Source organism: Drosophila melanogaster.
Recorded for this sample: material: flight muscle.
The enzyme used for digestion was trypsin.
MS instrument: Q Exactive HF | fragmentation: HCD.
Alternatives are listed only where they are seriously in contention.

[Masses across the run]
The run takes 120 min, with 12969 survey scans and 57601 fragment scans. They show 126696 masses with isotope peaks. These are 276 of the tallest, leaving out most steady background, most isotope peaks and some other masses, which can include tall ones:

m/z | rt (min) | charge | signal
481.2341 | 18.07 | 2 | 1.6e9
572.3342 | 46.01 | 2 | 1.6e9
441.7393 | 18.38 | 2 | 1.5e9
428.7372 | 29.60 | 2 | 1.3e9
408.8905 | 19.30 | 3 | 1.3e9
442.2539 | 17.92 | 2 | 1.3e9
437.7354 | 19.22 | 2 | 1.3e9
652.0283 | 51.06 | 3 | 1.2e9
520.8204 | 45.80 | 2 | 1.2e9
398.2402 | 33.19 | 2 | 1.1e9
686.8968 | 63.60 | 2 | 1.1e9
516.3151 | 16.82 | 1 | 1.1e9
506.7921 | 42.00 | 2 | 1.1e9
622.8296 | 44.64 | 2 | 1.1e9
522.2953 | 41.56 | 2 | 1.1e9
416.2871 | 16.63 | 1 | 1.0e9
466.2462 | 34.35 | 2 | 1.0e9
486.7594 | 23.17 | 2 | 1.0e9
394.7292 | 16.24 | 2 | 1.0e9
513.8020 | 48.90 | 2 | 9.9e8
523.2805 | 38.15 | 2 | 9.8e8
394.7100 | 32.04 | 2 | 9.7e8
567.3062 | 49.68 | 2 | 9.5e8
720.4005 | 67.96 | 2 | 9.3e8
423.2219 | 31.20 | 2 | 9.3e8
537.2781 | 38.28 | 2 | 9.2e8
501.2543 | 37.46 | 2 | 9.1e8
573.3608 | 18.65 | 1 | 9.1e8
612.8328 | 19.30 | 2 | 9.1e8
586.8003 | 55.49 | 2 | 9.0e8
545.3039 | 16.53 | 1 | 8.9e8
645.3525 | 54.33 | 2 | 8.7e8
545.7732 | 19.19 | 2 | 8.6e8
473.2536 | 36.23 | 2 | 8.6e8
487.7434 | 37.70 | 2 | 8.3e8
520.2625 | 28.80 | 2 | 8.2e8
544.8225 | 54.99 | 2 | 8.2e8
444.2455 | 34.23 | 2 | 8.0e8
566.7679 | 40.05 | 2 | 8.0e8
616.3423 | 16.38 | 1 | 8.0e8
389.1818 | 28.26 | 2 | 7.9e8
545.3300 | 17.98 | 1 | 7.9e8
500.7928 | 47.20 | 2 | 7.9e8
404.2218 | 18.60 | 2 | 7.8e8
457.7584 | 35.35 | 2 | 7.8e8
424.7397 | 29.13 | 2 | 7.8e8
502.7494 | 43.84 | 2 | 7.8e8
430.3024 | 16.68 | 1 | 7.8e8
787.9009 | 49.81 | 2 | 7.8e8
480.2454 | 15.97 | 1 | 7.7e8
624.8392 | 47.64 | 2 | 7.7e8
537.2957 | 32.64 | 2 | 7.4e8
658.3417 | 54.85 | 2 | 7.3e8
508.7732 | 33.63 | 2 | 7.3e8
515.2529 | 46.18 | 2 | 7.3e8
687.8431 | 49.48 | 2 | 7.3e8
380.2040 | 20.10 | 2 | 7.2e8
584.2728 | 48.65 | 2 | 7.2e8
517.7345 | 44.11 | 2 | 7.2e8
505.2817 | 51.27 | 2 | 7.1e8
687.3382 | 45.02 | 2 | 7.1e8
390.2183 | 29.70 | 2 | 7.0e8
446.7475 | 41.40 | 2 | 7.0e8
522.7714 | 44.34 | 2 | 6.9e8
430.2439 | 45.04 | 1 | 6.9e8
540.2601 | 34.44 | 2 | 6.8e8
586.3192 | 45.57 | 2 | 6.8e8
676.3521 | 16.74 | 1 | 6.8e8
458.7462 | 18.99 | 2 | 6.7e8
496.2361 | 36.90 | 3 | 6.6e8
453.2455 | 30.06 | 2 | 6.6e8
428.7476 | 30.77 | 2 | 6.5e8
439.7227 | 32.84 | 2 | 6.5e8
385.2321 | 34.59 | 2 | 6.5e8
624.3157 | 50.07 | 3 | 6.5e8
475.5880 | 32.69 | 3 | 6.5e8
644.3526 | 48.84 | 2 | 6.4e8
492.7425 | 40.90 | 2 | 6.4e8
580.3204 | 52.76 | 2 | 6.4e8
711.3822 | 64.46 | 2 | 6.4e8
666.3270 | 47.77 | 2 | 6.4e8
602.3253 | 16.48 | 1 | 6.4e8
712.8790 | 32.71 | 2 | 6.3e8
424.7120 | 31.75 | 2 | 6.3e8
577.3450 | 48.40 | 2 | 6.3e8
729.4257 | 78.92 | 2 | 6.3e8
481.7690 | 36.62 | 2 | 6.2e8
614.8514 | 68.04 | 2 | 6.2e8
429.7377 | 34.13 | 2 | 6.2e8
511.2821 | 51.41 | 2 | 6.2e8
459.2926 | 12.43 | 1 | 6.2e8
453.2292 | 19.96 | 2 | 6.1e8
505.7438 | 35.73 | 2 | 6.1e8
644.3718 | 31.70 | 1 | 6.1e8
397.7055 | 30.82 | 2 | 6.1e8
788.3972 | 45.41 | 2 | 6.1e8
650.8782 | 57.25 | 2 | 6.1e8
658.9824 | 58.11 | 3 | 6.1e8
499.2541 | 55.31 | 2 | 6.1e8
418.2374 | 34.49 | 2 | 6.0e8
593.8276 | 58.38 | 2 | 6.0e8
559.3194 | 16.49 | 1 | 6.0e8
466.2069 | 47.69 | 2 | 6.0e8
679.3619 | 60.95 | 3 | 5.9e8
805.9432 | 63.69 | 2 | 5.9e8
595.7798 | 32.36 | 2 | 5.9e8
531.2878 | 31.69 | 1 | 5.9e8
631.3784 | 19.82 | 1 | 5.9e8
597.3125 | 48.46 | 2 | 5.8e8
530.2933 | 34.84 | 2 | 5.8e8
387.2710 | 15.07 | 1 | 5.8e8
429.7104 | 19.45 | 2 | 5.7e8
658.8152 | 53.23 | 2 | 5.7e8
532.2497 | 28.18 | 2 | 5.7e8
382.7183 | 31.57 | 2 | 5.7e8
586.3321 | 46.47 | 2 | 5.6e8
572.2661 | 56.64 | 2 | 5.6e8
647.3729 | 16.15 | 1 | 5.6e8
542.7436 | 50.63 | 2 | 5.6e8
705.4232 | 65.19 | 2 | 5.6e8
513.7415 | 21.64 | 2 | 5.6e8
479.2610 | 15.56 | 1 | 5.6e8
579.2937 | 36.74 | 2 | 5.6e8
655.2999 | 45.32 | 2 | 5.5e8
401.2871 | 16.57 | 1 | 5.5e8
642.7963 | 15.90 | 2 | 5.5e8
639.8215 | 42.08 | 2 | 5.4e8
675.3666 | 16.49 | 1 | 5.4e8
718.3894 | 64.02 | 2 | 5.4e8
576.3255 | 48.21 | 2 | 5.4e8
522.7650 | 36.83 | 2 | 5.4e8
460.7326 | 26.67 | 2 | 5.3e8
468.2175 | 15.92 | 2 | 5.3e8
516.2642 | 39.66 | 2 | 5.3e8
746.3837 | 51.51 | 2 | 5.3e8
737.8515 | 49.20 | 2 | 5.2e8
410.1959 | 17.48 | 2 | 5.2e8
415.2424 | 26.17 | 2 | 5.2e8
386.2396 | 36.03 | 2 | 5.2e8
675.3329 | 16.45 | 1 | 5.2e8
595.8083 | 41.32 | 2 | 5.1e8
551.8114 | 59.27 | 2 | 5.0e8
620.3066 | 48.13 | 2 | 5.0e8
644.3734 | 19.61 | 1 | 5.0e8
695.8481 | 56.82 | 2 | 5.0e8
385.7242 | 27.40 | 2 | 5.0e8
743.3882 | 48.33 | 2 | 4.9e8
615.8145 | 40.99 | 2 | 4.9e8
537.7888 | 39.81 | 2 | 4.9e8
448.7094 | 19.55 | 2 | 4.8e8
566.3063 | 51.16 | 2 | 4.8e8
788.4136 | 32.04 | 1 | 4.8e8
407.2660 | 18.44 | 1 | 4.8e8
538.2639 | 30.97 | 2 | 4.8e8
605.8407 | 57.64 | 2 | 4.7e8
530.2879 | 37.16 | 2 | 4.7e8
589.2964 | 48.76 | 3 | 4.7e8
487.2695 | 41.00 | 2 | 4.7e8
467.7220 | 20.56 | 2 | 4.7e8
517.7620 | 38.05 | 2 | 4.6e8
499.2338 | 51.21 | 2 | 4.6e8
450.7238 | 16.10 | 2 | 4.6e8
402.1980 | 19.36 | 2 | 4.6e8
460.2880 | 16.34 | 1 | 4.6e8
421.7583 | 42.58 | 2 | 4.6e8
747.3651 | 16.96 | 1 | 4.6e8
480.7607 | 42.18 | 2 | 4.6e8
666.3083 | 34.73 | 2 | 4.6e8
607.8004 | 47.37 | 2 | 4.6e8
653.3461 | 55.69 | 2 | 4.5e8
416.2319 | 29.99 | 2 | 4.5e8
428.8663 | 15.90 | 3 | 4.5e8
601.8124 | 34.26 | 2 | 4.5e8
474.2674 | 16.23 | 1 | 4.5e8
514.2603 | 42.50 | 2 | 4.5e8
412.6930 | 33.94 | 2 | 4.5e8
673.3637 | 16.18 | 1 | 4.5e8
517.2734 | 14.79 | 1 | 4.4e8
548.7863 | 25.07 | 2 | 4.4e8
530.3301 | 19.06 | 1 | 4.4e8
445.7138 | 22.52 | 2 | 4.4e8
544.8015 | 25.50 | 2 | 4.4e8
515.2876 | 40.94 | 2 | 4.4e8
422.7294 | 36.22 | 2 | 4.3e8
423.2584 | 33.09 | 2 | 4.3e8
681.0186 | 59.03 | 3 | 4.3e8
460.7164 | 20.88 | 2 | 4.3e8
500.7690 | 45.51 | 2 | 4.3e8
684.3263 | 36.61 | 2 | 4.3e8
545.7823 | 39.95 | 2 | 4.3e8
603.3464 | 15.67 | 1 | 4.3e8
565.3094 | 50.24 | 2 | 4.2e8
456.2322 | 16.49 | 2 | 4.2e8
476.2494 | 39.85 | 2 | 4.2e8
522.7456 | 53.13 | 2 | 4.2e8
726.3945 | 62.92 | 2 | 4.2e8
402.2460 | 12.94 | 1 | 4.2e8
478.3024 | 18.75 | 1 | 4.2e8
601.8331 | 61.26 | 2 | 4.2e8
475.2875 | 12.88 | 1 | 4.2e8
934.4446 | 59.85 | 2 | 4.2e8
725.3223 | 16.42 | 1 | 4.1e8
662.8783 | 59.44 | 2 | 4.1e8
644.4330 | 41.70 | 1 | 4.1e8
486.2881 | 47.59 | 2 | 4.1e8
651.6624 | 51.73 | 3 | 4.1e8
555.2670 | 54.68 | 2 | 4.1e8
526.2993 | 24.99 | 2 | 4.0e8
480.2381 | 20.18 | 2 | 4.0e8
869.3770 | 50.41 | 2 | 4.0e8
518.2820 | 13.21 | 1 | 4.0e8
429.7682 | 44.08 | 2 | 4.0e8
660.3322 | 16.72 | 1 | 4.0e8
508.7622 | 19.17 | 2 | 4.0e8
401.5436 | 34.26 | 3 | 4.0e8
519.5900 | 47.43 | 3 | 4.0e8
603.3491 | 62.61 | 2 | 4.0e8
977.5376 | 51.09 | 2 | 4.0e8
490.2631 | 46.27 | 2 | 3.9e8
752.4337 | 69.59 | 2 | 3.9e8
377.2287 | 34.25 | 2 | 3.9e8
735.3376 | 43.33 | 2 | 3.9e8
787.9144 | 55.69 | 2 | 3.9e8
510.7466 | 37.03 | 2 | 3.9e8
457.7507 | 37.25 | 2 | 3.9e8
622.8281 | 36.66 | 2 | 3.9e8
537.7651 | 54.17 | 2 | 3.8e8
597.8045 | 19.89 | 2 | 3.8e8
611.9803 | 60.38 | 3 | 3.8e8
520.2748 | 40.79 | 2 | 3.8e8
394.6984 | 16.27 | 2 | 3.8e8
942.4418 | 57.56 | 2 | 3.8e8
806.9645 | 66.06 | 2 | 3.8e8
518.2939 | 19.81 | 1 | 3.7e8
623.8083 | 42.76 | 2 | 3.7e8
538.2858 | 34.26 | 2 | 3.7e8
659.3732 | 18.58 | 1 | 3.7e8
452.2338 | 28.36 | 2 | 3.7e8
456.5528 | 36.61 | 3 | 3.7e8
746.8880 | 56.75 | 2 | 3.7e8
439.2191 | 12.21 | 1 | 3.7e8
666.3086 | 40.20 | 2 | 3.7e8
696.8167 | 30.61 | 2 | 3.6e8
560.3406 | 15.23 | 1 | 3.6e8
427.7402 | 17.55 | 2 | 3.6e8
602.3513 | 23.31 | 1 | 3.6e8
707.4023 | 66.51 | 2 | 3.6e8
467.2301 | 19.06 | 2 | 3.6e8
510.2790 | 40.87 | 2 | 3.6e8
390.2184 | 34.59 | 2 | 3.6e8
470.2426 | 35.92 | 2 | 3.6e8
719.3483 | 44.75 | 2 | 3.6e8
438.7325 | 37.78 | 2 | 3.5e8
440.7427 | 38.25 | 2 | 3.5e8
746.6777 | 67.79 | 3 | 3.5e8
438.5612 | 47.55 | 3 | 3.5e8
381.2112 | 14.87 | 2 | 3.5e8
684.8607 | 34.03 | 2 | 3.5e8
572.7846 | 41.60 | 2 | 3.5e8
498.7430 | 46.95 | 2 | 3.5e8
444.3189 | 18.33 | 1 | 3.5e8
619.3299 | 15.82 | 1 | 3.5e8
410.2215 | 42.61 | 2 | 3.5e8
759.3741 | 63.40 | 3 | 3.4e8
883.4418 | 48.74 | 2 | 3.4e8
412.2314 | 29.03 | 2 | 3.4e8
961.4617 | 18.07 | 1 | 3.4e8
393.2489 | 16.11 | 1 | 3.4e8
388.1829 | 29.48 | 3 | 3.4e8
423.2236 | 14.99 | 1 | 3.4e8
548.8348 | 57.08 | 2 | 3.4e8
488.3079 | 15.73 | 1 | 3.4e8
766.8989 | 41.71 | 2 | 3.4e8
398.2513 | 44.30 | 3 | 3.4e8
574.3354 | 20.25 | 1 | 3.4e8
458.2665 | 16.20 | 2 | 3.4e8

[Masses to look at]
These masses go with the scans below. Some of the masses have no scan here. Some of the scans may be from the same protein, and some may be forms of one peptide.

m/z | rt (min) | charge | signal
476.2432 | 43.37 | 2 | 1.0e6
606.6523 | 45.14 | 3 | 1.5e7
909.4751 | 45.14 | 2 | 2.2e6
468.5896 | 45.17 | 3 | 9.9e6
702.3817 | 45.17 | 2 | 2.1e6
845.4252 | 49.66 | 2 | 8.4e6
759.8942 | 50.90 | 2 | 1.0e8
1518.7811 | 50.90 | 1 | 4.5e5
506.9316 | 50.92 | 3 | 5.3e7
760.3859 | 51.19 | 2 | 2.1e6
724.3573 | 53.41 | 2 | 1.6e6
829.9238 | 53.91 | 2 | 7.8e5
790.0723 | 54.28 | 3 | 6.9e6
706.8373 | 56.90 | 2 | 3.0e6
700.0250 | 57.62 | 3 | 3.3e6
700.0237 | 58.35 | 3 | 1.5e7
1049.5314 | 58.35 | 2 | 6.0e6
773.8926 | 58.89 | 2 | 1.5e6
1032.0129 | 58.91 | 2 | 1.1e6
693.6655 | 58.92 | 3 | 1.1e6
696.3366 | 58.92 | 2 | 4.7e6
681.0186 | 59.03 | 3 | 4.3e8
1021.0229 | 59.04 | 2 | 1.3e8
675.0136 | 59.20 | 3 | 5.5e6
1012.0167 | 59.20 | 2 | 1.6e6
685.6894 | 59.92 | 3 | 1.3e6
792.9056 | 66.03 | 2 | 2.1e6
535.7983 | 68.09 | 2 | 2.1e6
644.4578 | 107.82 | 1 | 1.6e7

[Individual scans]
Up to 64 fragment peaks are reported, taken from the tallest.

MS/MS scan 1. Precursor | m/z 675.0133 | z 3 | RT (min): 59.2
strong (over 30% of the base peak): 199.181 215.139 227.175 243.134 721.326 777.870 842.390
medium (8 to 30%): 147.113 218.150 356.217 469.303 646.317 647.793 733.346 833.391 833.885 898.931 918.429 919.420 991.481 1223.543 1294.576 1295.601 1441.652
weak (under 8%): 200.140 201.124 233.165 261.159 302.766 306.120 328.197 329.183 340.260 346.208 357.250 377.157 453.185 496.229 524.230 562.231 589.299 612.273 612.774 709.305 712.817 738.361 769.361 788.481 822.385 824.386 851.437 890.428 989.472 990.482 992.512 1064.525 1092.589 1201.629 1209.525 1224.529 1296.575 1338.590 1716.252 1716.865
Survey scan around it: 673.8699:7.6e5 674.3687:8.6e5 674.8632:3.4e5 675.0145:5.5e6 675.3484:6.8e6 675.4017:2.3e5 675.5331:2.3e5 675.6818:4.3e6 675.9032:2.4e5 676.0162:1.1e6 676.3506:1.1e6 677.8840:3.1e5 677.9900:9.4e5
Interpreted peaks:
a2 199.181
b2 227.175
internal IE 243.134
y16++ 777.870
y17++ 842.390
y15++ 721.326
internal IE-CO 215.139
y10 918.429
y18++ 898.931
y8 733.346
internal LIE 356.217
y2 218.150
y17-H2O++ 13C 833.885
y14++ 647.793
y7 646.317
y1 147.113
y17-H2O++ 833.391
y15 1441.652
y14 1294.576
y13 1223.543
b4 469.303
y3 346.208
y3-NH3 329.183
b3 340.260
y16-NH3++ 769.361
y15-NH3++ 712.817
y3-H2O 328.197
internal AD[Dehydrated]H 306.120
internal IF-CO 233.165
internal FAD[Dehydrated]H 453.185
y13++ 612.273
y6 589.299
y11 989.472
internal AD[Dehydrated]HA 377.157
y2-H2O 200.140
y18-NH3++ 890.428
internal IF 261.159
y2-NH3 201.124
Suggested sequence: LLIEIFAD[Dehydrated]HAGQSGGGEQAK
Certainty: 90%

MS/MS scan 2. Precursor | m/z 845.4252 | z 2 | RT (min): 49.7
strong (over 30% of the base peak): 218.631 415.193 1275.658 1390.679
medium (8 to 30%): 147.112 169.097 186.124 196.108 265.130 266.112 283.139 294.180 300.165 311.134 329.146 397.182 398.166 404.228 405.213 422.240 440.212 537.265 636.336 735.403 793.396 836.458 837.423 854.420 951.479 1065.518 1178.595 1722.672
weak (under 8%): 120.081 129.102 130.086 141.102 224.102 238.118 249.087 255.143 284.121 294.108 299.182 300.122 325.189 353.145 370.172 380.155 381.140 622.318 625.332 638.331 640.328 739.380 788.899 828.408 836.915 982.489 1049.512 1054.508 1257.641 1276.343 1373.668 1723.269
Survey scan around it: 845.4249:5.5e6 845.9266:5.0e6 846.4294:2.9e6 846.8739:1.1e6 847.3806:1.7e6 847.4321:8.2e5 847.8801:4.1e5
Interpreted peaks:
y11 1275.658
b3 415.193
y12 1390.679
b2-NH3 283.139
y4 537.265
y5 636.336
b2 300.165
b3-NH3 398.166
y7 836.458
y2 294.180
y9 1065.518
y8 951.479
y3 422.240
y3-NH3 405.213
y6 735.403
internal DPLN 440.212
y1 147.112
b3-H2O 397.182
y3-H2O 404.228
y10 1178.595
y1-H2O 129.102
b6 739.380
y11-H2O 1257.641
b5 625.332
y12-NH3 1373.668
precursor-NH3++ 836.915
internal PLNDTV 640.328
b9 1054.508
imm. F 120.081
y1-NH3 130.086
y11++ 638.331
Suggested sequence: NK[Carbamidomethyl]DPLNDTVVDQFK
Certainty: 55%
Lower-ranked matches: [Carbamidomethyl]-NKDPLNDTVVDQFK [20%]; something else [25%]
The site of the modification is ambiguous.

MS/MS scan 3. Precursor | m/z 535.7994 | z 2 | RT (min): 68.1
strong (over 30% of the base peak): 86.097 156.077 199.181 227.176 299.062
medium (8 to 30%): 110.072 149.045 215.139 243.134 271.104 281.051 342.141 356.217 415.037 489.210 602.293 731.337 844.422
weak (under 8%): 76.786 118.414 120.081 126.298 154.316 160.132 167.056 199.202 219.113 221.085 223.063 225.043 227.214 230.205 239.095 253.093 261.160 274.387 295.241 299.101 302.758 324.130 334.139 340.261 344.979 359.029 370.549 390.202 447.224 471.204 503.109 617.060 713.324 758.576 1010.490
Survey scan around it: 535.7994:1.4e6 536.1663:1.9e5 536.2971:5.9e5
Relative to scan 1, the neutral mass is about 952.43 Da lighter. The peaks in common include scan 1's b2 and b3. Moved by the same mass: scan 1's y13 to 271.104 (y2 here), y14 to 342.141 (y3 here), y15 to 489.210 (y4 here).
Interpreted peaks:
imm. L/I 86.097
a2 199.181
b2 227.176
y1 156.077
internal IE 243.134
y2 271.104
y4 489.210
y5 602.293
y3 342.141
internal IE-CO 215.139
y6 731.337
y7 844.422
imm. H 110.072
internal LIE 356.217
imm. F 120.081
y2-H2O 253.093
y6-H2O 713.324
internal FAD 334.139
internal IF 261.160
internal IFAD 447.224
y4-H2O 471.204
b3 340.261
y3-H2O 324.130
internal EIF 390.202
internal FA 219.113
Suggested sequence: LLIEIFADH
Certainty: 99%

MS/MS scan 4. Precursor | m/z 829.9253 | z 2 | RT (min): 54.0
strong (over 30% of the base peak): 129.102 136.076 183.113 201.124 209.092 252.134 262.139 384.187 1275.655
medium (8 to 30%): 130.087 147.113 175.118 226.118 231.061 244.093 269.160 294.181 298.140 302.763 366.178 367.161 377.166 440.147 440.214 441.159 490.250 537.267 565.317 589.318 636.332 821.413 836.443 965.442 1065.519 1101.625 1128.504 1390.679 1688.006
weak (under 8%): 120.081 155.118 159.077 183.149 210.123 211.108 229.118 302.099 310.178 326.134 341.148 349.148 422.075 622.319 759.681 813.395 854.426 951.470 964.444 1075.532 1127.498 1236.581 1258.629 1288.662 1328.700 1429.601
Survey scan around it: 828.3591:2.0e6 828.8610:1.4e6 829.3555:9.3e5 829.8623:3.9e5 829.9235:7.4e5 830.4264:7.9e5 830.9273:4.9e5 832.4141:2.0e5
Interpreted peaks:
y11 1275.655
b3 384.187
internal TV 201.124
internal TV-H2O 183.113
b2-NH3 252.134
y1-H2O 129.102
y5 636.332
y12 1390.679
b2 269.160
y4 537.267
b3-NH3 367.161
y1 147.113
y7 836.443
y2 294.181
b3-H2O 366.178
internal DQ 244.093
internal DPLN 440.214
y1-NH3 130.087
y9 1065.519
precursor-NH3++ 821.413
y8 951.470
y11-NH3 1258.629
imm. F 120.081
Suggested sequence: [Delta:H(2)C(2)]-NKDPLNDTVVDQFK
Certainty: 85%
Lower-ranked matches: something else [15%]

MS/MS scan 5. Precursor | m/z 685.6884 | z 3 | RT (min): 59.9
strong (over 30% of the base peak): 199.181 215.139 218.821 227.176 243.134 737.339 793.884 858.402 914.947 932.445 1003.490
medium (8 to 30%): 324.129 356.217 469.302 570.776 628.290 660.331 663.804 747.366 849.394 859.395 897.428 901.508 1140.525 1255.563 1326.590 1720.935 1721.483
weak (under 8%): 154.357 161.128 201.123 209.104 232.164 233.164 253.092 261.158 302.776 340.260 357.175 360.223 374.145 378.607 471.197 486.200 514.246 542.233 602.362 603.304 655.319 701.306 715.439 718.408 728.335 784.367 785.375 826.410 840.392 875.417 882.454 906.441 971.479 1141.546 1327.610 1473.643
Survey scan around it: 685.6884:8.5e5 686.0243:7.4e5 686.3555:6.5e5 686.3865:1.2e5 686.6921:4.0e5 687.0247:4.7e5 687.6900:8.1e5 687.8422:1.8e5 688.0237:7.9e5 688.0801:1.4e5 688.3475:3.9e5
Interpreted peaks: -
Suggested sequence: unknown

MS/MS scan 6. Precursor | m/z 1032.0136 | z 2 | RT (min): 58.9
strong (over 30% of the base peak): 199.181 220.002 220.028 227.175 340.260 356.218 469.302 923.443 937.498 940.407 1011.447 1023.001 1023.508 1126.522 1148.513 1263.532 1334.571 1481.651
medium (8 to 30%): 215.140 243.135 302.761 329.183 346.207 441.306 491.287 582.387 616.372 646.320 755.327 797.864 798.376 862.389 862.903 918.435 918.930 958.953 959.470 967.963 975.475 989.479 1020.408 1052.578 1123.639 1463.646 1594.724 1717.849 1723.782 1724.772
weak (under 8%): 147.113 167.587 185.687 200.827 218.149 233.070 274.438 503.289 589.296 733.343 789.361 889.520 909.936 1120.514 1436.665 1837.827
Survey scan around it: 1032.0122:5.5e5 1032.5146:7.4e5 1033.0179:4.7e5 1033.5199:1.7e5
Against scan 1, this peptide measures about 39.99 Da heavier. Recurring here: scan 1's y1, y2, y3, y6, y7, y8, y10 and y11. Shifted by that mass, divided by the ion's charge: scan 1's y13 to 1263.532, y14 to 1334.571, y15 to 1481.651, y16++ to 797.864, y17++ to 862.389.
Interpreted peaks:
b2 227.175
b4 469.302
b8 937.498
y15 1481.651
y12 1126.522
precursor-NH3++ 1023.508
a2 199.181
internal LIE 356.218
y14 1334.571
precursor-H2O++ 1023.001
b18++ 923.443
y13 1263.532
b3 340.260
y17++ 862.389
internal IE 243.135
y16 1594.724
y18++ 918.930
y17 13C 1724.772
b19++ 958.953
y17 1723.782
y16++ 797.864
y19++ 975.475
b5 582.387
y3-NH3 329.183
y15-H2O 1463.646
a4 441.306
internal IE-CO 215.140
b17 1717.849
y11 989.479
y10 918.435
y7 646.320
y3 346.207
y18-H2O++ 909.936
internal IEIF 503.289
y16-NH3++ 789.361
y6 589.296
y1 147.113
y2 218.149
y8 733.343
Suggested sequence: LLIEIFADHAGQSGGGEQAK with a sodium ion in place of a proton (+21.982 Da) (unlocalised)
Certainty: 90%

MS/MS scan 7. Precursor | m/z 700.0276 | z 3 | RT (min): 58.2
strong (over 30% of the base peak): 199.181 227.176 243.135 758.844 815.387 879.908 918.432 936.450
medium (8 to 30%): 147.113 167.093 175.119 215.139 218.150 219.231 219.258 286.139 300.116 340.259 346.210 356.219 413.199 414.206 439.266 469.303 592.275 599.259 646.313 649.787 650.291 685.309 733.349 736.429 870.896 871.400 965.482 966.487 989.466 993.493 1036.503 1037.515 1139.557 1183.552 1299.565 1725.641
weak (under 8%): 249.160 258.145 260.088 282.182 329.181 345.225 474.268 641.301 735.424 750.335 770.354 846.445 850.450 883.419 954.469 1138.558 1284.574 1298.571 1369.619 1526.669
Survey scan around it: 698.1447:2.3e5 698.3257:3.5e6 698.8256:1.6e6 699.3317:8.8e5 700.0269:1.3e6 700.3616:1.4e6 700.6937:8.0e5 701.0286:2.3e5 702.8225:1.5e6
Against scan 6, the neutral mass is about 35.05 Da heavier. Shared peaks include scan 6's b4, y1, y2, y3, y7, y8, y10 and y11. Moved by the same mass, divided by the ion's charge: scan 6's y13 to 1298.571, y14 to 1369.619, y16++ to 815.387, y17++ to 879.908, y18++ to 936.450.
Interpreted peaks:
a2 199.181
b2 227.176
internal IE 243.135
y10 918.432
y18++ 936.450
y15++ 758.844
y17++ 879.908
y16++ 815.387
internal IE-CO 215.139
y11 989.466
internal LIE 356.219
y8 733.349
y14++ 685.309
y2 218.150
y17-NH3++ 871.400
y12++ 592.275
b4 469.303
y7 646.313
y12 1183.552
y13 13C 1299.565
y1 147.113
y3 346.210
b3 340.259
y17-H2O++ 870.896
y13++ 13C 650.291
y13++ 649.787
y13 1298.571
y15-NH3++ 750.335
y14 1369.619
y3-NH3 329.181
Suggested sequence: LLIEIFADH[Carbamidomethyl]AGQSGGGEQAK
Certainty: 90%

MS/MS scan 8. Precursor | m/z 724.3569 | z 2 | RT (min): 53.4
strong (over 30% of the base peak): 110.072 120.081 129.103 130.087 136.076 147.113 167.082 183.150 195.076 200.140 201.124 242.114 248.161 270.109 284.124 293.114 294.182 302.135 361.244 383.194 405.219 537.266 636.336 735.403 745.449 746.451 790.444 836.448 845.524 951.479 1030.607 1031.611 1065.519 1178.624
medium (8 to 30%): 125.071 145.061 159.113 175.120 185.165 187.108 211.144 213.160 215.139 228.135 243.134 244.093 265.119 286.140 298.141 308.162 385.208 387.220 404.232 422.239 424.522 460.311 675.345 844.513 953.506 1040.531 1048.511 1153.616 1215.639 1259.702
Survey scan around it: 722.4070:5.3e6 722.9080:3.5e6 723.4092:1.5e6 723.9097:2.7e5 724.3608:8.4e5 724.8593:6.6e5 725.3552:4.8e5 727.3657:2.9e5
Relative to scan 4, this peptide measures about 211.14 Da lighter. Shared peaks include that scan's y1, y2, y4, y5, y7, y8 and y9.
Interpreted peaks:
y9 1065.519
a2 242.114
b3 383.194
y1-H2O 129.103
y1 147.113
y5 636.336
y4 537.266
y8 951.479
y7 836.448
b2 270.109
y1-NH3 130.087
y2 294.182
y3-NH3 405.219
imm. F 120.081
y6 735.403
y3 422.239
y3-H2O 404.232
a1 145.061
Suggested sequence: [Carbamidomethyl]-DPLNDTVVDQFK
Certainty: 65%
Lower-ranked matches: D[Carbamidomethyl]PLNDTVVDQFK [5%]; something else [30%]
The site of the modification is ambiguous.

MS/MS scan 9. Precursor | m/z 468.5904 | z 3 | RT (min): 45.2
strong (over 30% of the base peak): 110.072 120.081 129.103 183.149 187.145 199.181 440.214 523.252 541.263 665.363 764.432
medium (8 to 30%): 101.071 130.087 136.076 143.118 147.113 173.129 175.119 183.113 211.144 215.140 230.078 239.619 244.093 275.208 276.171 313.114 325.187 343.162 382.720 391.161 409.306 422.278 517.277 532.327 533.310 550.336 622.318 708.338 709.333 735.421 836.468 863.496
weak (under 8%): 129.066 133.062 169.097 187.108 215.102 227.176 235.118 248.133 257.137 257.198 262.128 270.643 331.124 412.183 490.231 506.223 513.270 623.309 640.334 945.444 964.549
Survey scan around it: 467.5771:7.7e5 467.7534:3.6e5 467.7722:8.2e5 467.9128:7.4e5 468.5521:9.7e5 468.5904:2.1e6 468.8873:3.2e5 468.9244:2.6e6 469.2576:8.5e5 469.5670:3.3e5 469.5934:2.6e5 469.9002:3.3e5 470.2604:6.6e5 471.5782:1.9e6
Interpreted peaks:
y1-H2O 129.103
y5 665.363
y6 764.432
imm. F 120.081
b4 440.214
a2 183.149
b5-H2O 523.252
b5 541.263
internal DQ 244.093
internal FK 276.171
b3 325.187
internal LND 343.162
y2 275.208
b2 211.144
y1-NH3 130.087
y3 422.278
y1 147.113
y4 550.336
y4-NH3 533.310
internal NDT-H2O 313.114
internal ND 230.078
y7 863.496
imm. Q 101.071
b6-H2O 622.318
y6++ 382.720
internal DQF 391.161
y4-H2O 532.327
b6 640.334
internal VD 215.102
internal VDQF 490.231
y2-H2O 257.198
b6-NH3 623.309
a5 513.270
internal VD-CO 187.108
internal NDT 331.124
y8 964.549
Suggested sequence: PLNDTVVDQFKK
Certainty: 99%

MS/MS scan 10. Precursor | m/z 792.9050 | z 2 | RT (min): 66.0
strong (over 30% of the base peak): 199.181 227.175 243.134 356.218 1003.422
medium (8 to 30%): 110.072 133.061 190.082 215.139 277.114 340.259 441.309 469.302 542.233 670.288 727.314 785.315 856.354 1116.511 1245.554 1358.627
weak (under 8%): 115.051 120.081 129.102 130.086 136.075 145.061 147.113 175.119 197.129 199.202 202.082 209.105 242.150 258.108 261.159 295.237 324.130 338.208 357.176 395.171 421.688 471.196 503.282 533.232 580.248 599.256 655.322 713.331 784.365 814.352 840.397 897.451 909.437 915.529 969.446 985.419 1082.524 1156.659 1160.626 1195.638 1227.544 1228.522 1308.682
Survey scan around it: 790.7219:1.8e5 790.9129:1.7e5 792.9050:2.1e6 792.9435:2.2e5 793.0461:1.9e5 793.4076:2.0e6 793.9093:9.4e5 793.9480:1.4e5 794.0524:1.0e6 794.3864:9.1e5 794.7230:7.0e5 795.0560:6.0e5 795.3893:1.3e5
Against scan 7, this peptide measures about 513.27 Da lighter. The peaks in common include scan 7's b2, b3 and b4. Moved by the same mass: scan 7's y12 to 670.288 (y8 here), y13 to 785.315 (y9 here), y14 to 856.354 (y10 here).
Interpreted peaks:
b2 227.175
a2 199.181
y11 1003.422
internal IE 243.134
internal LIE 356.218
b4 469.302
y12 1116.511
y13 1245.554
internal IE-CO 215.139
y10 856.354
y8 670.288
b3 340.259
y9 785.315
y14 1358.627
y2 133.061
a4 441.309
imm. H 110.072
y4 277.114
y3 190.082
imm. F 120.081
internal SG 145.061
y13-H2O 1227.544
y11-H2O 985.419
y7 533.232
internal ADHA 395.171
internal IEIF 503.282
internal FADH 471.196
internal ADH 324.130
y13-NH3 1228.522
internal LIE-H2O 338.208
y2-H2O 115.051
internal SGG 202.082
internal HA 209.105
b12 1308.682
internal IF 261.159
Suggested sequence: LLIEIFADHAGQSGGG
Certainty: 99%

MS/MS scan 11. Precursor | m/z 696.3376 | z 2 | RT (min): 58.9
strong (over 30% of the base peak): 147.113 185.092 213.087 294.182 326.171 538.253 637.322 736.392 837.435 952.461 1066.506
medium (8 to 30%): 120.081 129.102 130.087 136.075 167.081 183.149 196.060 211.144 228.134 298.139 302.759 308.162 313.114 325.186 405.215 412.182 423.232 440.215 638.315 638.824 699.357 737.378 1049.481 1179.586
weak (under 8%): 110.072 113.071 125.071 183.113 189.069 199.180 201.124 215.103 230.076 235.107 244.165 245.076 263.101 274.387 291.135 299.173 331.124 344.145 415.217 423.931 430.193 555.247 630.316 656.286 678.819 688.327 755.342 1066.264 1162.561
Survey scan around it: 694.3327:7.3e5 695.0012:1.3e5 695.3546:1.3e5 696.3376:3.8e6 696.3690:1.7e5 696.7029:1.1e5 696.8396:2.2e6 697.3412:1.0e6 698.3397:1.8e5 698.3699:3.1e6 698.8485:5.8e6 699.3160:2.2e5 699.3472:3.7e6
Interpreted peaks:
y9 1066.506
a2 185.092
b2 213.087
y5 637.322
y4 538.253
y8 952.461
y2 294.182
y7 837.435
b3 326.171
y6 736.392
y1 147.113
y10 1179.586
y1-H2O 129.102
internal PL-CO 183.149
y3-H2O 405.215
b4 440.215
imm. F 120.081
b3-H2O 308.162
y9-NH3 1049.481
y1-NH3 130.087
internal LN 228.134
internal PL 211.144
internal NDT-H2O 313.114
internal PLN 325.186
y11++ 638.824
y11-NH3++ 630.316
b6 656.286
internal NDT 331.124
internal NDTV 430.193
internal TV-H2O 183.113
internal VDQ[Deamidated] 344.145
internal DQ[Deamidated] 245.076
internal ND 230.076
y10-NH3 1162.561
b5 555.247
internal TV 201.124
internal DTVV 415.217
internal VD 215.103
Suggested sequence: DPLNDTVVDQ[Deamidated]FK
Certainty: 99%

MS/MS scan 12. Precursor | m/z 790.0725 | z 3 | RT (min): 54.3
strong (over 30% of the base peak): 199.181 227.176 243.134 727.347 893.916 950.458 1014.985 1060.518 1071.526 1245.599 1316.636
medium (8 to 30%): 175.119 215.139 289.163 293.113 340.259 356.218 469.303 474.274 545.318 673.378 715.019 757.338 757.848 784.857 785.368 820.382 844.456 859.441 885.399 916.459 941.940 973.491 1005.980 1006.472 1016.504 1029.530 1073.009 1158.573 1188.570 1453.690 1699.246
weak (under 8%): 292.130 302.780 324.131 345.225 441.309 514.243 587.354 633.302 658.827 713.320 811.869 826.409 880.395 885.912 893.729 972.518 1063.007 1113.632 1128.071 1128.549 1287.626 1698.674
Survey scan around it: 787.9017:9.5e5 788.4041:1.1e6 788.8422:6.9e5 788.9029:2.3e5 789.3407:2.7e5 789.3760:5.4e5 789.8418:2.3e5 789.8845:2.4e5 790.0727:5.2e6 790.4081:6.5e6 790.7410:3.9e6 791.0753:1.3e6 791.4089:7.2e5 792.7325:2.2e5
Compared with scan 7, the neutral mass is about 270.13 Da heavier. The peaks in common include that scan's b2, b3 and b4. Shifted by that mass, divided by the ion's charge: that scan's y7 to 916.459 (y9 here), y10 to 1188.570 (y12 here), y12 to 1453.690 (y15 here), y12++ to 727.347 (y15++ here), y13++ to 784.857 (y16++ here).
Interpreted peaks:
a2 199.181
b2 227.176
y18++ 893.916
y21++ 1071.526
y13 1245.599
y20++ 1014.985
internal IE 243.134
y19++ 950.458
y15++ 727.347
y14 1316.636
y11 1060.518
internal LIE 356.218
b4 469.303
y10 973.491
y3 289.163
y17++ 820.382
y20-NH3++ 1006.472
y6 673.378
internal IE-CO 215.139
y4 474.274
y20-H2O++ 1005.980
y9 916.459
y1 175.119
y5 545.318
b3 340.259
y16++ 784.857
y18-NH3++ 885.399
y15 1453.690
y19-NH3++ 941.940
y12 1188.570
y8 859.441
y21-NH3++ 1063.007
y14++ 658.827
internal ADH 324.131
y17-NH3++ 811.869
y22++ 1128.071
a4 441.309
Suggested sequence: LLIEIFADHAGQSGGGEQAK[Carbamidomethyl]GGR
Certainty: 75%
Lower-ranked matches: something else [25%]

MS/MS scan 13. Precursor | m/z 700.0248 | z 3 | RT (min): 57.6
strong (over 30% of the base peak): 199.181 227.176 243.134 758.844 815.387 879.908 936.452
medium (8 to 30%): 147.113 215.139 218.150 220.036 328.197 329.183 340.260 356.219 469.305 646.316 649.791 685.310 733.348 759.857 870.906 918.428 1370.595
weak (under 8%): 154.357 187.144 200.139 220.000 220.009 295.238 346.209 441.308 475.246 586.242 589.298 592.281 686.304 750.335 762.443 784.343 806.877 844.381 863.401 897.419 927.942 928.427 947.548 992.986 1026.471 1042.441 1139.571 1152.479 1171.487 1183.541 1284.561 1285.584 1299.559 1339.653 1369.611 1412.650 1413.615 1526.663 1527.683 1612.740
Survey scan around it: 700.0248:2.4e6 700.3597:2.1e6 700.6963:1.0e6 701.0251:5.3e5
Same precursor as scan 7. Shared peaks include scan 7's y12++, y13++, y14, y14++, y15++, y16++, y17++ and y18++.
Interpreted peaks:
a2 199.181
b2 227.176
y17++ 879.908
y15++ 758.844
y16++ 815.387
y18++ 936.452
internal IE 243.134
y14++ 685.310
internal IE-CO 215.139
internal LIE 356.219
y17-H2O++ 870.906
y2 218.150
y8 733.348
y1 147.113
b4 469.305
y13++ 649.791
y7 646.316
y3-NH3 329.183
y10 918.428
b3 340.260
y3-H2O 328.197
y3 346.209
y19++ 992.986
y15-NH3++ 750.335
y2-H2O 200.139
y18-NH3++ 927.942
a4 441.308
y16-NH3++ 806.877
y6 589.298
y12 1183.541
y12++ 592.281
y14 1369.611
y16-NH3 1612.740
y9-NH3 844.381
Suggested sequence: LLIEIFADH[Carbamidomethyl]AGQSGGGEQAK
Certainty: 75%
Lower-ranked matches: something else [25%]

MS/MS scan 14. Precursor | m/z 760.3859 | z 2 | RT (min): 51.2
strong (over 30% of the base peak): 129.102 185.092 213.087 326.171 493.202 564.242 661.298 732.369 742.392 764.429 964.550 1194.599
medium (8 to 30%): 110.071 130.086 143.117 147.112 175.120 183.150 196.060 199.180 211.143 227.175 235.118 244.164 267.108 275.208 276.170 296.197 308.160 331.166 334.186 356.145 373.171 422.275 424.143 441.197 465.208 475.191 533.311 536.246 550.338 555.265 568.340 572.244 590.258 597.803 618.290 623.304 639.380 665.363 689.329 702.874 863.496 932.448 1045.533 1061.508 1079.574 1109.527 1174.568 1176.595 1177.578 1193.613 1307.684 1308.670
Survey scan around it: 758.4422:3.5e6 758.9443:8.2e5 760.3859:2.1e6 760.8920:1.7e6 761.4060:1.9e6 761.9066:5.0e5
Against scan 11, this peptide measures about 128.10 Da heavier. The peaks in common include scan 11's b2, b3 and y1. Shifted by that mass, divided by the ion's charge: that scan's y2 to 422.275 (y3 here), y9 to 1194.599 (y10 here), y10 to 1307.684 (y11 here), y11++ to 702.874 (y12++ here).
Interpreted peaks:
y10 1194.599
b2 213.087
a2 185.092
b3 326.171
y1-H2O 129.102
y8 964.550
y6 764.429
internal PL-CO 183.150
y5 665.363
y12++ 702.874
y9 1079.574
y4 550.338
y11 1307.684
y7 863.496
b3-H2O 308.160
y2 275.208
b4 441.197
y10-H2O 1176.595
y10-NH3 1177.578
y1 147.112
internal FK 276.170
y3 422.275
y4-NH3 533.311
internal PL 211.143
y1-NH3 130.086
y10++ 597.803
Suggested sequence: DPLN[Deamidated]DTVVDQFKK
Certainty: 99%

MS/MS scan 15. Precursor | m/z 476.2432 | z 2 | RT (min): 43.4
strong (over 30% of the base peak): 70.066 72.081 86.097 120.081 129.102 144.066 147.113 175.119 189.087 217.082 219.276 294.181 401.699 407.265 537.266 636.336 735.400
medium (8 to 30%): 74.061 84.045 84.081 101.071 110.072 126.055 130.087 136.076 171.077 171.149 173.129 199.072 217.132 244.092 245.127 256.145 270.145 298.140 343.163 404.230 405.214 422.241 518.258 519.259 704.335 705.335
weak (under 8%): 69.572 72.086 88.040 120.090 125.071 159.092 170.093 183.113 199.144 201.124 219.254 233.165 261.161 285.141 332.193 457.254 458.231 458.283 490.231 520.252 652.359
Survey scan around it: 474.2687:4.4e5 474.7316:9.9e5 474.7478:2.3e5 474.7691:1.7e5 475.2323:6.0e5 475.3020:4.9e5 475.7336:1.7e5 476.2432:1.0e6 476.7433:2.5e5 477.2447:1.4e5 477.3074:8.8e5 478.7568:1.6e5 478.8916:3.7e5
Compared with scan 4, the neutral mass is about 707.36 Da lighter. Shared peaks include that scan's y1, y2, y4 and y5.
Interpreted peaks:
imm. V 72.081
imm. F 120.081
a2 189.087
y5 636.336
y1 147.113
y4 537.266
b2 217.082
y2 294.181
y1-H2O 129.102
y6 735.400
b2-H2O 199.072
b3-H2O 298.140
internal VV-CO 171.149
imm. K-NH3 84.081
y1-NH3 130.087
internal VDQ 343.163
imm. Q 101.071
y4-H2O 519.259
y3-NH3 405.214
internal DQ 244.092
y3-H2O 404.230
imm. Q-NH3 84.045
internal TV-CO 173.129
imm. T 74.061
y3 422.241
internal VDQF 490.231
internal VV 199.144
a1 88.040
internal TV-H2O 183.113
internal TV 201.124
Suggested sequence: DTVVDQFK
Certainty: 99%

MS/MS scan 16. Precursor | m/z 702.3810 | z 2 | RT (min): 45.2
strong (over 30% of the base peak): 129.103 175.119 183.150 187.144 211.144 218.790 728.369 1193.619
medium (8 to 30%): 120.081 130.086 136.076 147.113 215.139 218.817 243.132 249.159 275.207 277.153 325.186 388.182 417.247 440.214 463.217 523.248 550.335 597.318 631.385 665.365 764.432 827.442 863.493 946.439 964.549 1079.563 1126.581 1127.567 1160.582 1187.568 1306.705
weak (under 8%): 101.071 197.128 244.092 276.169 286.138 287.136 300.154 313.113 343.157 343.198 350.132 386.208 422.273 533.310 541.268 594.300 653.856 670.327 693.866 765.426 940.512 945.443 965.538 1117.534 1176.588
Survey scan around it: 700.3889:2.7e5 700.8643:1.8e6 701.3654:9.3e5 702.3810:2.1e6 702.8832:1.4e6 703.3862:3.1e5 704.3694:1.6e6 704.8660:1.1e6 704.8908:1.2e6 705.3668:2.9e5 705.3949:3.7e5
Same neutral mass as scan 9, at another charge and at about the same time. Recurring here: scan 9's y1, y2, y3, y4, y5, y6, y7 and y8.
Interpreted peaks:
a2 183.150
y1-H2O 129.103
y10 1193.619
b2 211.144
y6 764.432
y8 964.549
b3 325.186
y1 147.113
b4 440.214
y5 665.365
y4 550.335
y7 863.493
imm. F 120.081
y11 1306.705
y9 1079.563
y2 275.207
b5-H2O 523.248
y1-NH3 130.086
y10++ 597.318
y4-NH3 533.310
imm. Q 101.071
y3 422.273
b5 541.268
precursor-NH3++ 693.866
y10-NH3 1176.588
internal FK 276.169
y11++ 653.856
internal DQ 244.092
Suggested sequence: PLNDTVVDQFKK
Certainty: 99%

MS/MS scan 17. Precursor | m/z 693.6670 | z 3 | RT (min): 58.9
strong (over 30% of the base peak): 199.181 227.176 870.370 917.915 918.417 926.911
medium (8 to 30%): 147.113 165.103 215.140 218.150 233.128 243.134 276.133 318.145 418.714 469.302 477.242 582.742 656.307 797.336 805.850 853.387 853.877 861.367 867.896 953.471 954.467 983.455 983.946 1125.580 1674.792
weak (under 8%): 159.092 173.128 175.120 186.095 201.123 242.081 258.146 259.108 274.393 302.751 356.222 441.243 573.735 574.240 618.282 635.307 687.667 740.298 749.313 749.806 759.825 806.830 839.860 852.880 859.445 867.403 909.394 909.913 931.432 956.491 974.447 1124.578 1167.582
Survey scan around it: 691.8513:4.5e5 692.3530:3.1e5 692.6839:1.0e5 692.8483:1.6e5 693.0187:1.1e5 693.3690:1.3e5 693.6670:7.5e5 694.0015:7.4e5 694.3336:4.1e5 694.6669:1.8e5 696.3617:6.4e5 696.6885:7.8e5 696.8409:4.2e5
Relative to scan 7, the neutral mass is about 19.08 Da lighter. The peaks in common include that scan's b2, b4, y1 and y2. Moved by the same mass, divided by the ion's charge: that scan's y15++ to 749.313, y16++ to 805.850, y17++ to 870.370, y18++ to 926.911.
Interpreted peaks:
a2 199.181
y18++ 926.911
b2 227.176
y18-H2O++ 13C 918.417
y18-H2O++ 917.915
y17++ 870.370
y17-H2O++ 861.367
y1 147.113
y16++ 805.850
internal IE 243.134
y2 218.150
y16-NH3++ 797.336
b8 953.471
b4 469.302
y19++ 983.455
internal IE-CO 215.140
b18++ 931.432
y18+++ 618.282
y19-H2O++ 974.447
y15++ 749.313
precursor-H2O+++ 687.667
y15-H2O++ 740.298
y2-NH3 201.123
b17++ 867.403
Suggested sequence: LLIEIFADHAGQSGGGEQAK plus a calcium ion in place of two protons (+37.947 Da), site not determined
Certainty: 90%

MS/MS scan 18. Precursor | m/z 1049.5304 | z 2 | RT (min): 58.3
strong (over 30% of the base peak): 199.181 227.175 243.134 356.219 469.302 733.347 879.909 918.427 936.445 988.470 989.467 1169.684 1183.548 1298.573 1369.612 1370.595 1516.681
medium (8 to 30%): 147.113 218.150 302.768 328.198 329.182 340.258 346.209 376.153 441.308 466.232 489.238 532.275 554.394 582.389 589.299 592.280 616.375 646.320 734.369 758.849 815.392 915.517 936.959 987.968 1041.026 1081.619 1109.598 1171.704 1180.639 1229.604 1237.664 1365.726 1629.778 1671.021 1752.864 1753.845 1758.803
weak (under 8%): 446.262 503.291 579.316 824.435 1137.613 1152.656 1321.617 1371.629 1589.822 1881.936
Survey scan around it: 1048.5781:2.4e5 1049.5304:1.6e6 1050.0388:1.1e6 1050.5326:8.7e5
Same neutral mass as scan 7, at another charge and at about the same time. Recurring here: scan 7's y12, y12++, y13, y14, y15++, y16++, y17++ and y18++.
Interpreted peaks:
b4 469.302
b2 227.175
y12 1183.548
y10 918.427
y11 989.467
y15 1516.681
a2 199.181
y14 1369.612
internal LIE 356.219
y13 1298.573
y18++ 936.445
internal IE 243.134
y8 733.347
y17++ 879.909
b3 340.258
precursor-NH3++ 1041.026
b10 1180.639
b12 1365.726
b9 1109.598
y7 646.320
y16++ 815.392
y2 218.150
y1 147.113
a4 441.308
b17 1752.864
b5 582.389
y16 1629.778
y17 1758.803
y3-H2O 328.198
y15++ 758.849
y5 532.275
y3 346.209
y3-NH3 329.182
b11 1237.664
y12++ 592.280
b8 915.517
y6 589.299
a5 554.394
internal IEIF 503.291
Suggested sequence: LLIEIFADH[Carbamidomethyl]AGQSGGGEQAK
Certainty: 90%

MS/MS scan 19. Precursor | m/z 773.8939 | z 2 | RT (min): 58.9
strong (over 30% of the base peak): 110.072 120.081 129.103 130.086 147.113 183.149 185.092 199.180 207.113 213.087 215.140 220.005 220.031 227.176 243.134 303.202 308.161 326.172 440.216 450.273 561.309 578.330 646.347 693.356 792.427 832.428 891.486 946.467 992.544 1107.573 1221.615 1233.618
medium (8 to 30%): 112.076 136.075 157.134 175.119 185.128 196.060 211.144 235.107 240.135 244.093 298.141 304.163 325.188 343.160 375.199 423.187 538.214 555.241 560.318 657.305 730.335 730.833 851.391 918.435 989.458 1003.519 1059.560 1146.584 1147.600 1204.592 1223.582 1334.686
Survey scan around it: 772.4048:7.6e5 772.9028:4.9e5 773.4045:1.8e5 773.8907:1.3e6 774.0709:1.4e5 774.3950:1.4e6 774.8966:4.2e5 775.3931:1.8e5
Relative to scan 14, this peptide measures about 27.02 Da heavier. Recurring here: scan 14's b2, b3 and y1. Moved by the same mass: that scan's y10 to 1221.615, y11 to 1334.686.
Interpreted peaks:
y6 792.427
b2 213.087
y5 693.356
y10 1221.615
a2 185.092
b3 326.172
y9 1107.573
y2 303.202
y8 992.544
y3 450.273
imm. F 120.081
y1 147.113
y7 891.486
y4 578.330
b3-H2O 308.161
y4-NH3 561.309
y1-H2O 129.103
b4 440.216
internal PL-CO 183.149
y1-NH3 130.086
y10-NH3 1204.592
y11 1334.686
internal PLN 325.188
b5-NH3 538.214
y4-H2O 560.318
internal DQ 244.093
internal LND 343.160
b5 555.241
internal PL 211.144
b4-NH3 423.187
Suggested sequence: DPLNDTVVDQFK[Formyl]K
Certainty: 90%

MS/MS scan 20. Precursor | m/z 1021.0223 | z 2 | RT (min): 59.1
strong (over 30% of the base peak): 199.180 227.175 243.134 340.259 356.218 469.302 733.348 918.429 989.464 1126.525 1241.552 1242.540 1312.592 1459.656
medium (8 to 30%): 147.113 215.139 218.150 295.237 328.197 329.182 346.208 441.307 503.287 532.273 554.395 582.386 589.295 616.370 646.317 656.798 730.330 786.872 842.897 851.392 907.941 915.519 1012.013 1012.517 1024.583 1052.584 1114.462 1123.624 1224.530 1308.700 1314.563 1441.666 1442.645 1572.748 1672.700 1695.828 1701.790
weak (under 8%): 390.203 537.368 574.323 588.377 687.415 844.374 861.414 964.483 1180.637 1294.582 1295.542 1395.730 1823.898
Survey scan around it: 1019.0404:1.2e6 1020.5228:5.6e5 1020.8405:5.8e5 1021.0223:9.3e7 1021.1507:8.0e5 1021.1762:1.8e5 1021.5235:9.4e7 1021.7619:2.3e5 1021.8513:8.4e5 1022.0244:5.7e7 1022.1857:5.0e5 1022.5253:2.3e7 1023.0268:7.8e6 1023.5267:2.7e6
Compared with scan 18, this peptide measures about 57.02 Da lighter. Recurring here: that scan's y2, y3, y5, y6, y7, y8, y10 and y11. Moved by the same mass: scan 18's b9 to 1052.584, b10 to 1123.624, b11 to 1180.637, b12 to 1308.700, b17 to 1695.828.
Interpreted peaks:
b4 469.302
b2 227.175
y15 1459.656
y12 1126.525
y10 918.429
y14 1312.592
internal LIE 356.218
y11 989.464
y13 1241.552
a2 199.180
internal IE 243.134
y8 733.348
b3 340.259
y7 646.317
y18++ 907.941
y16 1572.748
y17 1701.790
y2 218.150
precursor-NH3++ 1012.517
b5 582.386
a4 441.307
y17++ 851.392
y15++ 730.330
b10 1123.624
b9 1052.584
b12 1308.700
y3 346.208
y16++ 786.872
y3-NH3 329.182
b17 1695.828
internal IEIF 503.287
y1 147.113
y6 589.295
y3-H2O 328.197
y15-NH3 1442.645
y13-NH3 1224.530
b8 915.519
a5 554.395
precursor-H2O++ 1012.013
y14++ 656.798
y5 532.273
internal IE-CO 215.139
a9 1024.583
b18 1823.898
b13 1395.730
internal EIF 390.203
b11 1180.637
y14-H2O 1294.582
y9 861.414
y19++ 964.483
y9-NH3 844.374
Suggested sequence: LLIEIFADHAGQSGGGEQAK
Certainty: 99%

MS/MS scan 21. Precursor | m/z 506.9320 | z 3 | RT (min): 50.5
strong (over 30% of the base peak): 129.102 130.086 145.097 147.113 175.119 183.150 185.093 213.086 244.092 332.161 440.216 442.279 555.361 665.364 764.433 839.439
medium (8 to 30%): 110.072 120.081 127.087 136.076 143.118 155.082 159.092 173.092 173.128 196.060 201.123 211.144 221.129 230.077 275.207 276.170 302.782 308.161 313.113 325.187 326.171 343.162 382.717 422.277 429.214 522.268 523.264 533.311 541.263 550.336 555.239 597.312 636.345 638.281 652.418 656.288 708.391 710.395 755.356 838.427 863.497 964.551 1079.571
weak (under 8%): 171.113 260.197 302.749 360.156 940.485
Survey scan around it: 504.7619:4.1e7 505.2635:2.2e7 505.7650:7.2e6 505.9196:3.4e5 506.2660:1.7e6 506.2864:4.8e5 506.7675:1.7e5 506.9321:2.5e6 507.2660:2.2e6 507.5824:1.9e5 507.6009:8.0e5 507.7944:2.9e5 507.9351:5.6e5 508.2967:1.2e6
Compared with scan 14, this peptide measures about 0.98 Da lighter. The peaks in common include scan 14's y2, y3, y4, y5, y6, y7, y8 and y9. Moved by the same mass, divided by the ion's charge: scan 14's b4 to 440.216, y10++ to 597.312.
Interpreted peaks:
y6 764.433
y5 665.364
y1-H2O 129.102
a2 185.093
y1 147.113
b4 440.216
y1-NH3 130.086
internal PL-CO 183.150
b2 213.086
internal DQ 244.092
b6 656.288
y3 422.277
y10++ 597.312
y4 550.336
internal ND 230.077
y7 863.497
imm. F 120.081
internal TV 201.123
internal FK 276.170
internal LND 343.162
y6++ 382.717
y8 964.551
internal PL 211.144
b3 326.171
y9 1079.571
y2 275.207
b6-H2O 638.281
y4-NH3 533.311
b3-H2O 308.161
b5 555.239
internal PLN 325.187
internal TV-CO 173.128
b7 755.356
internal PLNDT 541.263
Suggested sequence: DPLNDTVVDQFKK
Certainty: 98%

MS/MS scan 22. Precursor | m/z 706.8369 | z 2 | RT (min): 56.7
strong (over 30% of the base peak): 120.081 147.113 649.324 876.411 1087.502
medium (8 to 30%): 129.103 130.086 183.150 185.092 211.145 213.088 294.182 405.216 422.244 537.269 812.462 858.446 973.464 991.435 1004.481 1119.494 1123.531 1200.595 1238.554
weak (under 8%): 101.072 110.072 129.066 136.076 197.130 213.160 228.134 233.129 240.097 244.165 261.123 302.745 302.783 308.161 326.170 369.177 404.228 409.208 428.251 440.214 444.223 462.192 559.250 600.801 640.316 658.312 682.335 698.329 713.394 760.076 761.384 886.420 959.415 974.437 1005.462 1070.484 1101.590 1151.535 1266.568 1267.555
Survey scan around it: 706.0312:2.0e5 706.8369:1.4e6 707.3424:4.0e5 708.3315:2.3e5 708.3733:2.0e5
Relative to scan 11, the neutral mass is about 21.00 Da heavier. The peaks in common include scan 11's b2, b3, b4, y1 and y2. Shifted by that mass: that scan's y4 to 559.250, y5 to 658.312, y7 to 858.446, y8 to 973.464, y9 to 1087.502.
Interpreted peaks:
y11++ 649.324
imm. F 120.081
y1 147.113
y9 1087.502
b9 991.435
y1-NH3 130.086
y1-H2O 129.103
y2 294.182
internal PL-CO 183.150
a2 185.092
b10 1119.494
y3-NH3 405.216
b2 213.088
y10 1200.595
y8 973.464
y3 422.244
y7 858.446
internal PL 211.145
precursor-NH3++ 698.329
y3-H2O 404.228
y5-H2O 640.316
y4 559.250
b4 440.214
y10++ 600.801
b3 326.170
b11 1266.568
y5 658.312
b3-H2O 308.161
imm. Q 101.072
internal LN 228.134
y9-NH3 1070.484
Suggested sequence: DPLNDTVVDQFK, carrying a sodium ion in place of a proton (+21.982 Da) at an undetermined site
Certainty: 90%

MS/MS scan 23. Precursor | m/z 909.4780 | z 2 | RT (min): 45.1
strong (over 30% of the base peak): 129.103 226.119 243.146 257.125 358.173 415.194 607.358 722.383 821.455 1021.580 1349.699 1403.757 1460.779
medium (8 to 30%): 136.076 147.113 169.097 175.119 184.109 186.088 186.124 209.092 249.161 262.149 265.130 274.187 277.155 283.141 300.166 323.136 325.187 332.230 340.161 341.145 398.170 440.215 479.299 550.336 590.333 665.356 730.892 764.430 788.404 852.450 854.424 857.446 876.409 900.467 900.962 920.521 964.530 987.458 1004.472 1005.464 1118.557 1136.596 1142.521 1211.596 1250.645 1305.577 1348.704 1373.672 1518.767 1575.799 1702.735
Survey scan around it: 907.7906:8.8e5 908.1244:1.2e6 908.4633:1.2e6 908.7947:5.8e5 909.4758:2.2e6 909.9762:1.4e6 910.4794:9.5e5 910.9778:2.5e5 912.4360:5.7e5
Interpreted peaks:
b3 358.173
y12 1460.779
y1-H2O 129.103
y6 821.455
b2 243.146
y5 722.383
b2-NH3 226.119
y4 607.358
y12++ 730.892
precursor-NH3++ 900.962
y10 1250.645
b3-H2O 340.161
y13 1575.799
internal DPLN 440.215
y2 332.230
y9 1136.596
b3-NH3 341.145
internal PLN 325.187
y14++ 852.450
y7 920.521
y4-NH3 590.333
precursor-H2O++ 900.467
y13++ 788.404
b11 1211.596
y1 147.113
y3 479.299
Suggested sequence: NKDPLNDTVVDQFK[Carbamidomethyl]K
Certainty: 90%

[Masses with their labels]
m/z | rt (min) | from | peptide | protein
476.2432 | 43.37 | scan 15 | DTVVDQFK | Mhc
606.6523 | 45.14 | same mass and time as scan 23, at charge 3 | NKDPLNDTVVDQFK[Carbamidomethyl]K | Mhc
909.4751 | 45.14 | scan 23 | NKDPLNDTVVDQFK[Carbamidomethyl]K | Mhc
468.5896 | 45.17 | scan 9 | PLNDTVVDQFKK | Mhc
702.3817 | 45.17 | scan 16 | PLNDTVVDQFKK | Mhc
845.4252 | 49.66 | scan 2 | NK[Carbamidomethyl]DPLNDTVVDQFK (uncertain) | Mhc, if the peptide is right
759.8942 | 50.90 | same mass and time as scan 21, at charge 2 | DPLNDTVVDQFKK | Mhc
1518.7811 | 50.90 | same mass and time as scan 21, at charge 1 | DPLNDTVVDQFKK | Mhc
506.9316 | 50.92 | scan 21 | DPLNDTVVDQFKK | Mhc
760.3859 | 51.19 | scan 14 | DPLN[Deamidated]DTVVDQFKK | Mhc
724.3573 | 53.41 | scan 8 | [Carbamidomethyl]-DPLNDTVVDQFK (uncertain) | Mhc, if the peptide is right
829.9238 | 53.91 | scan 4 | [Delta:H(2)C(2)]-NKDPLNDTVVDQFK | Mhc
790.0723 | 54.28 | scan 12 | LLIEIFADHAGQSGGGEQAK[Carbamidomethyl]GGR (uncertain) | Mhc, if the peptide is right
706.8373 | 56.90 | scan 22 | DPLNDTVVDQFK and a sodium ion in place of a proton (+21.982 Da), position not fixed by the fragments | Mhc
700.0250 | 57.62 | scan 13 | LLIEIFADH[Carbamidomethyl]AGQSGGGEQAK (uncertain) | Mhc, if the peptide is right
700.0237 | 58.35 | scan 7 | LLIEIFADH[Carbamidomethyl]AGQSGGGEQAK | Mhc
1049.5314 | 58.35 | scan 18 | LLIEIFADH[Carbamidomethyl]AGQSGGGEQAK | Mhc
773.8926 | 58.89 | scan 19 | DPLNDTVVDQFK[Formyl]K | Mhc
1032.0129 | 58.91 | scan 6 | LLIEIFADHAGQSGGGEQAK + a sodium ion in place of a proton (+21.982 Da) (site open) | Mhc
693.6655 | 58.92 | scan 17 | LLIEIFADHAGQSGGGEQAK, carrying a calcium ion in place of two protons (+37.947 Da) at an undetermined site | Mhc
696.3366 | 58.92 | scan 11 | DPLNDTVVDQ[Deamidated]FK | Mhc
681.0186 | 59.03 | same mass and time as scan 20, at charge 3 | LLIEIFADHAGQSGGGEQAK | Mhc
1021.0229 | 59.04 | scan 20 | LLIEIFADHAGQSGGGEQAK | Mhc
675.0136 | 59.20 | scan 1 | LLIEIFAD[Dehydrated]HAGQSGGGEQAK | Mhc
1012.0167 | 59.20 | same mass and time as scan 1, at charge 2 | LLIEIFAD[Dehydrated]HAGQSGGGEQAK | Mhc
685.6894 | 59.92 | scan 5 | unknown | -
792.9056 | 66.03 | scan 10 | LLIEIFADHAGQSGGG | Mhc
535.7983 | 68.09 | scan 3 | LLIEIFADH | Mhc
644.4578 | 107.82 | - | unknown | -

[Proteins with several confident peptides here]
- Scans 1, 3, 4, 6, 7, 9, 10, 11, 14, 15, 16, 17, 18, 19, 20, 21, 22 and 23: 9 peptides of Myosin heavy chain, muscle (Mhc, P05661). These scans cover residues 597-611 and 616-635 of its 1962 residues. Scans 2, 8, 12 and 13 may belong here too.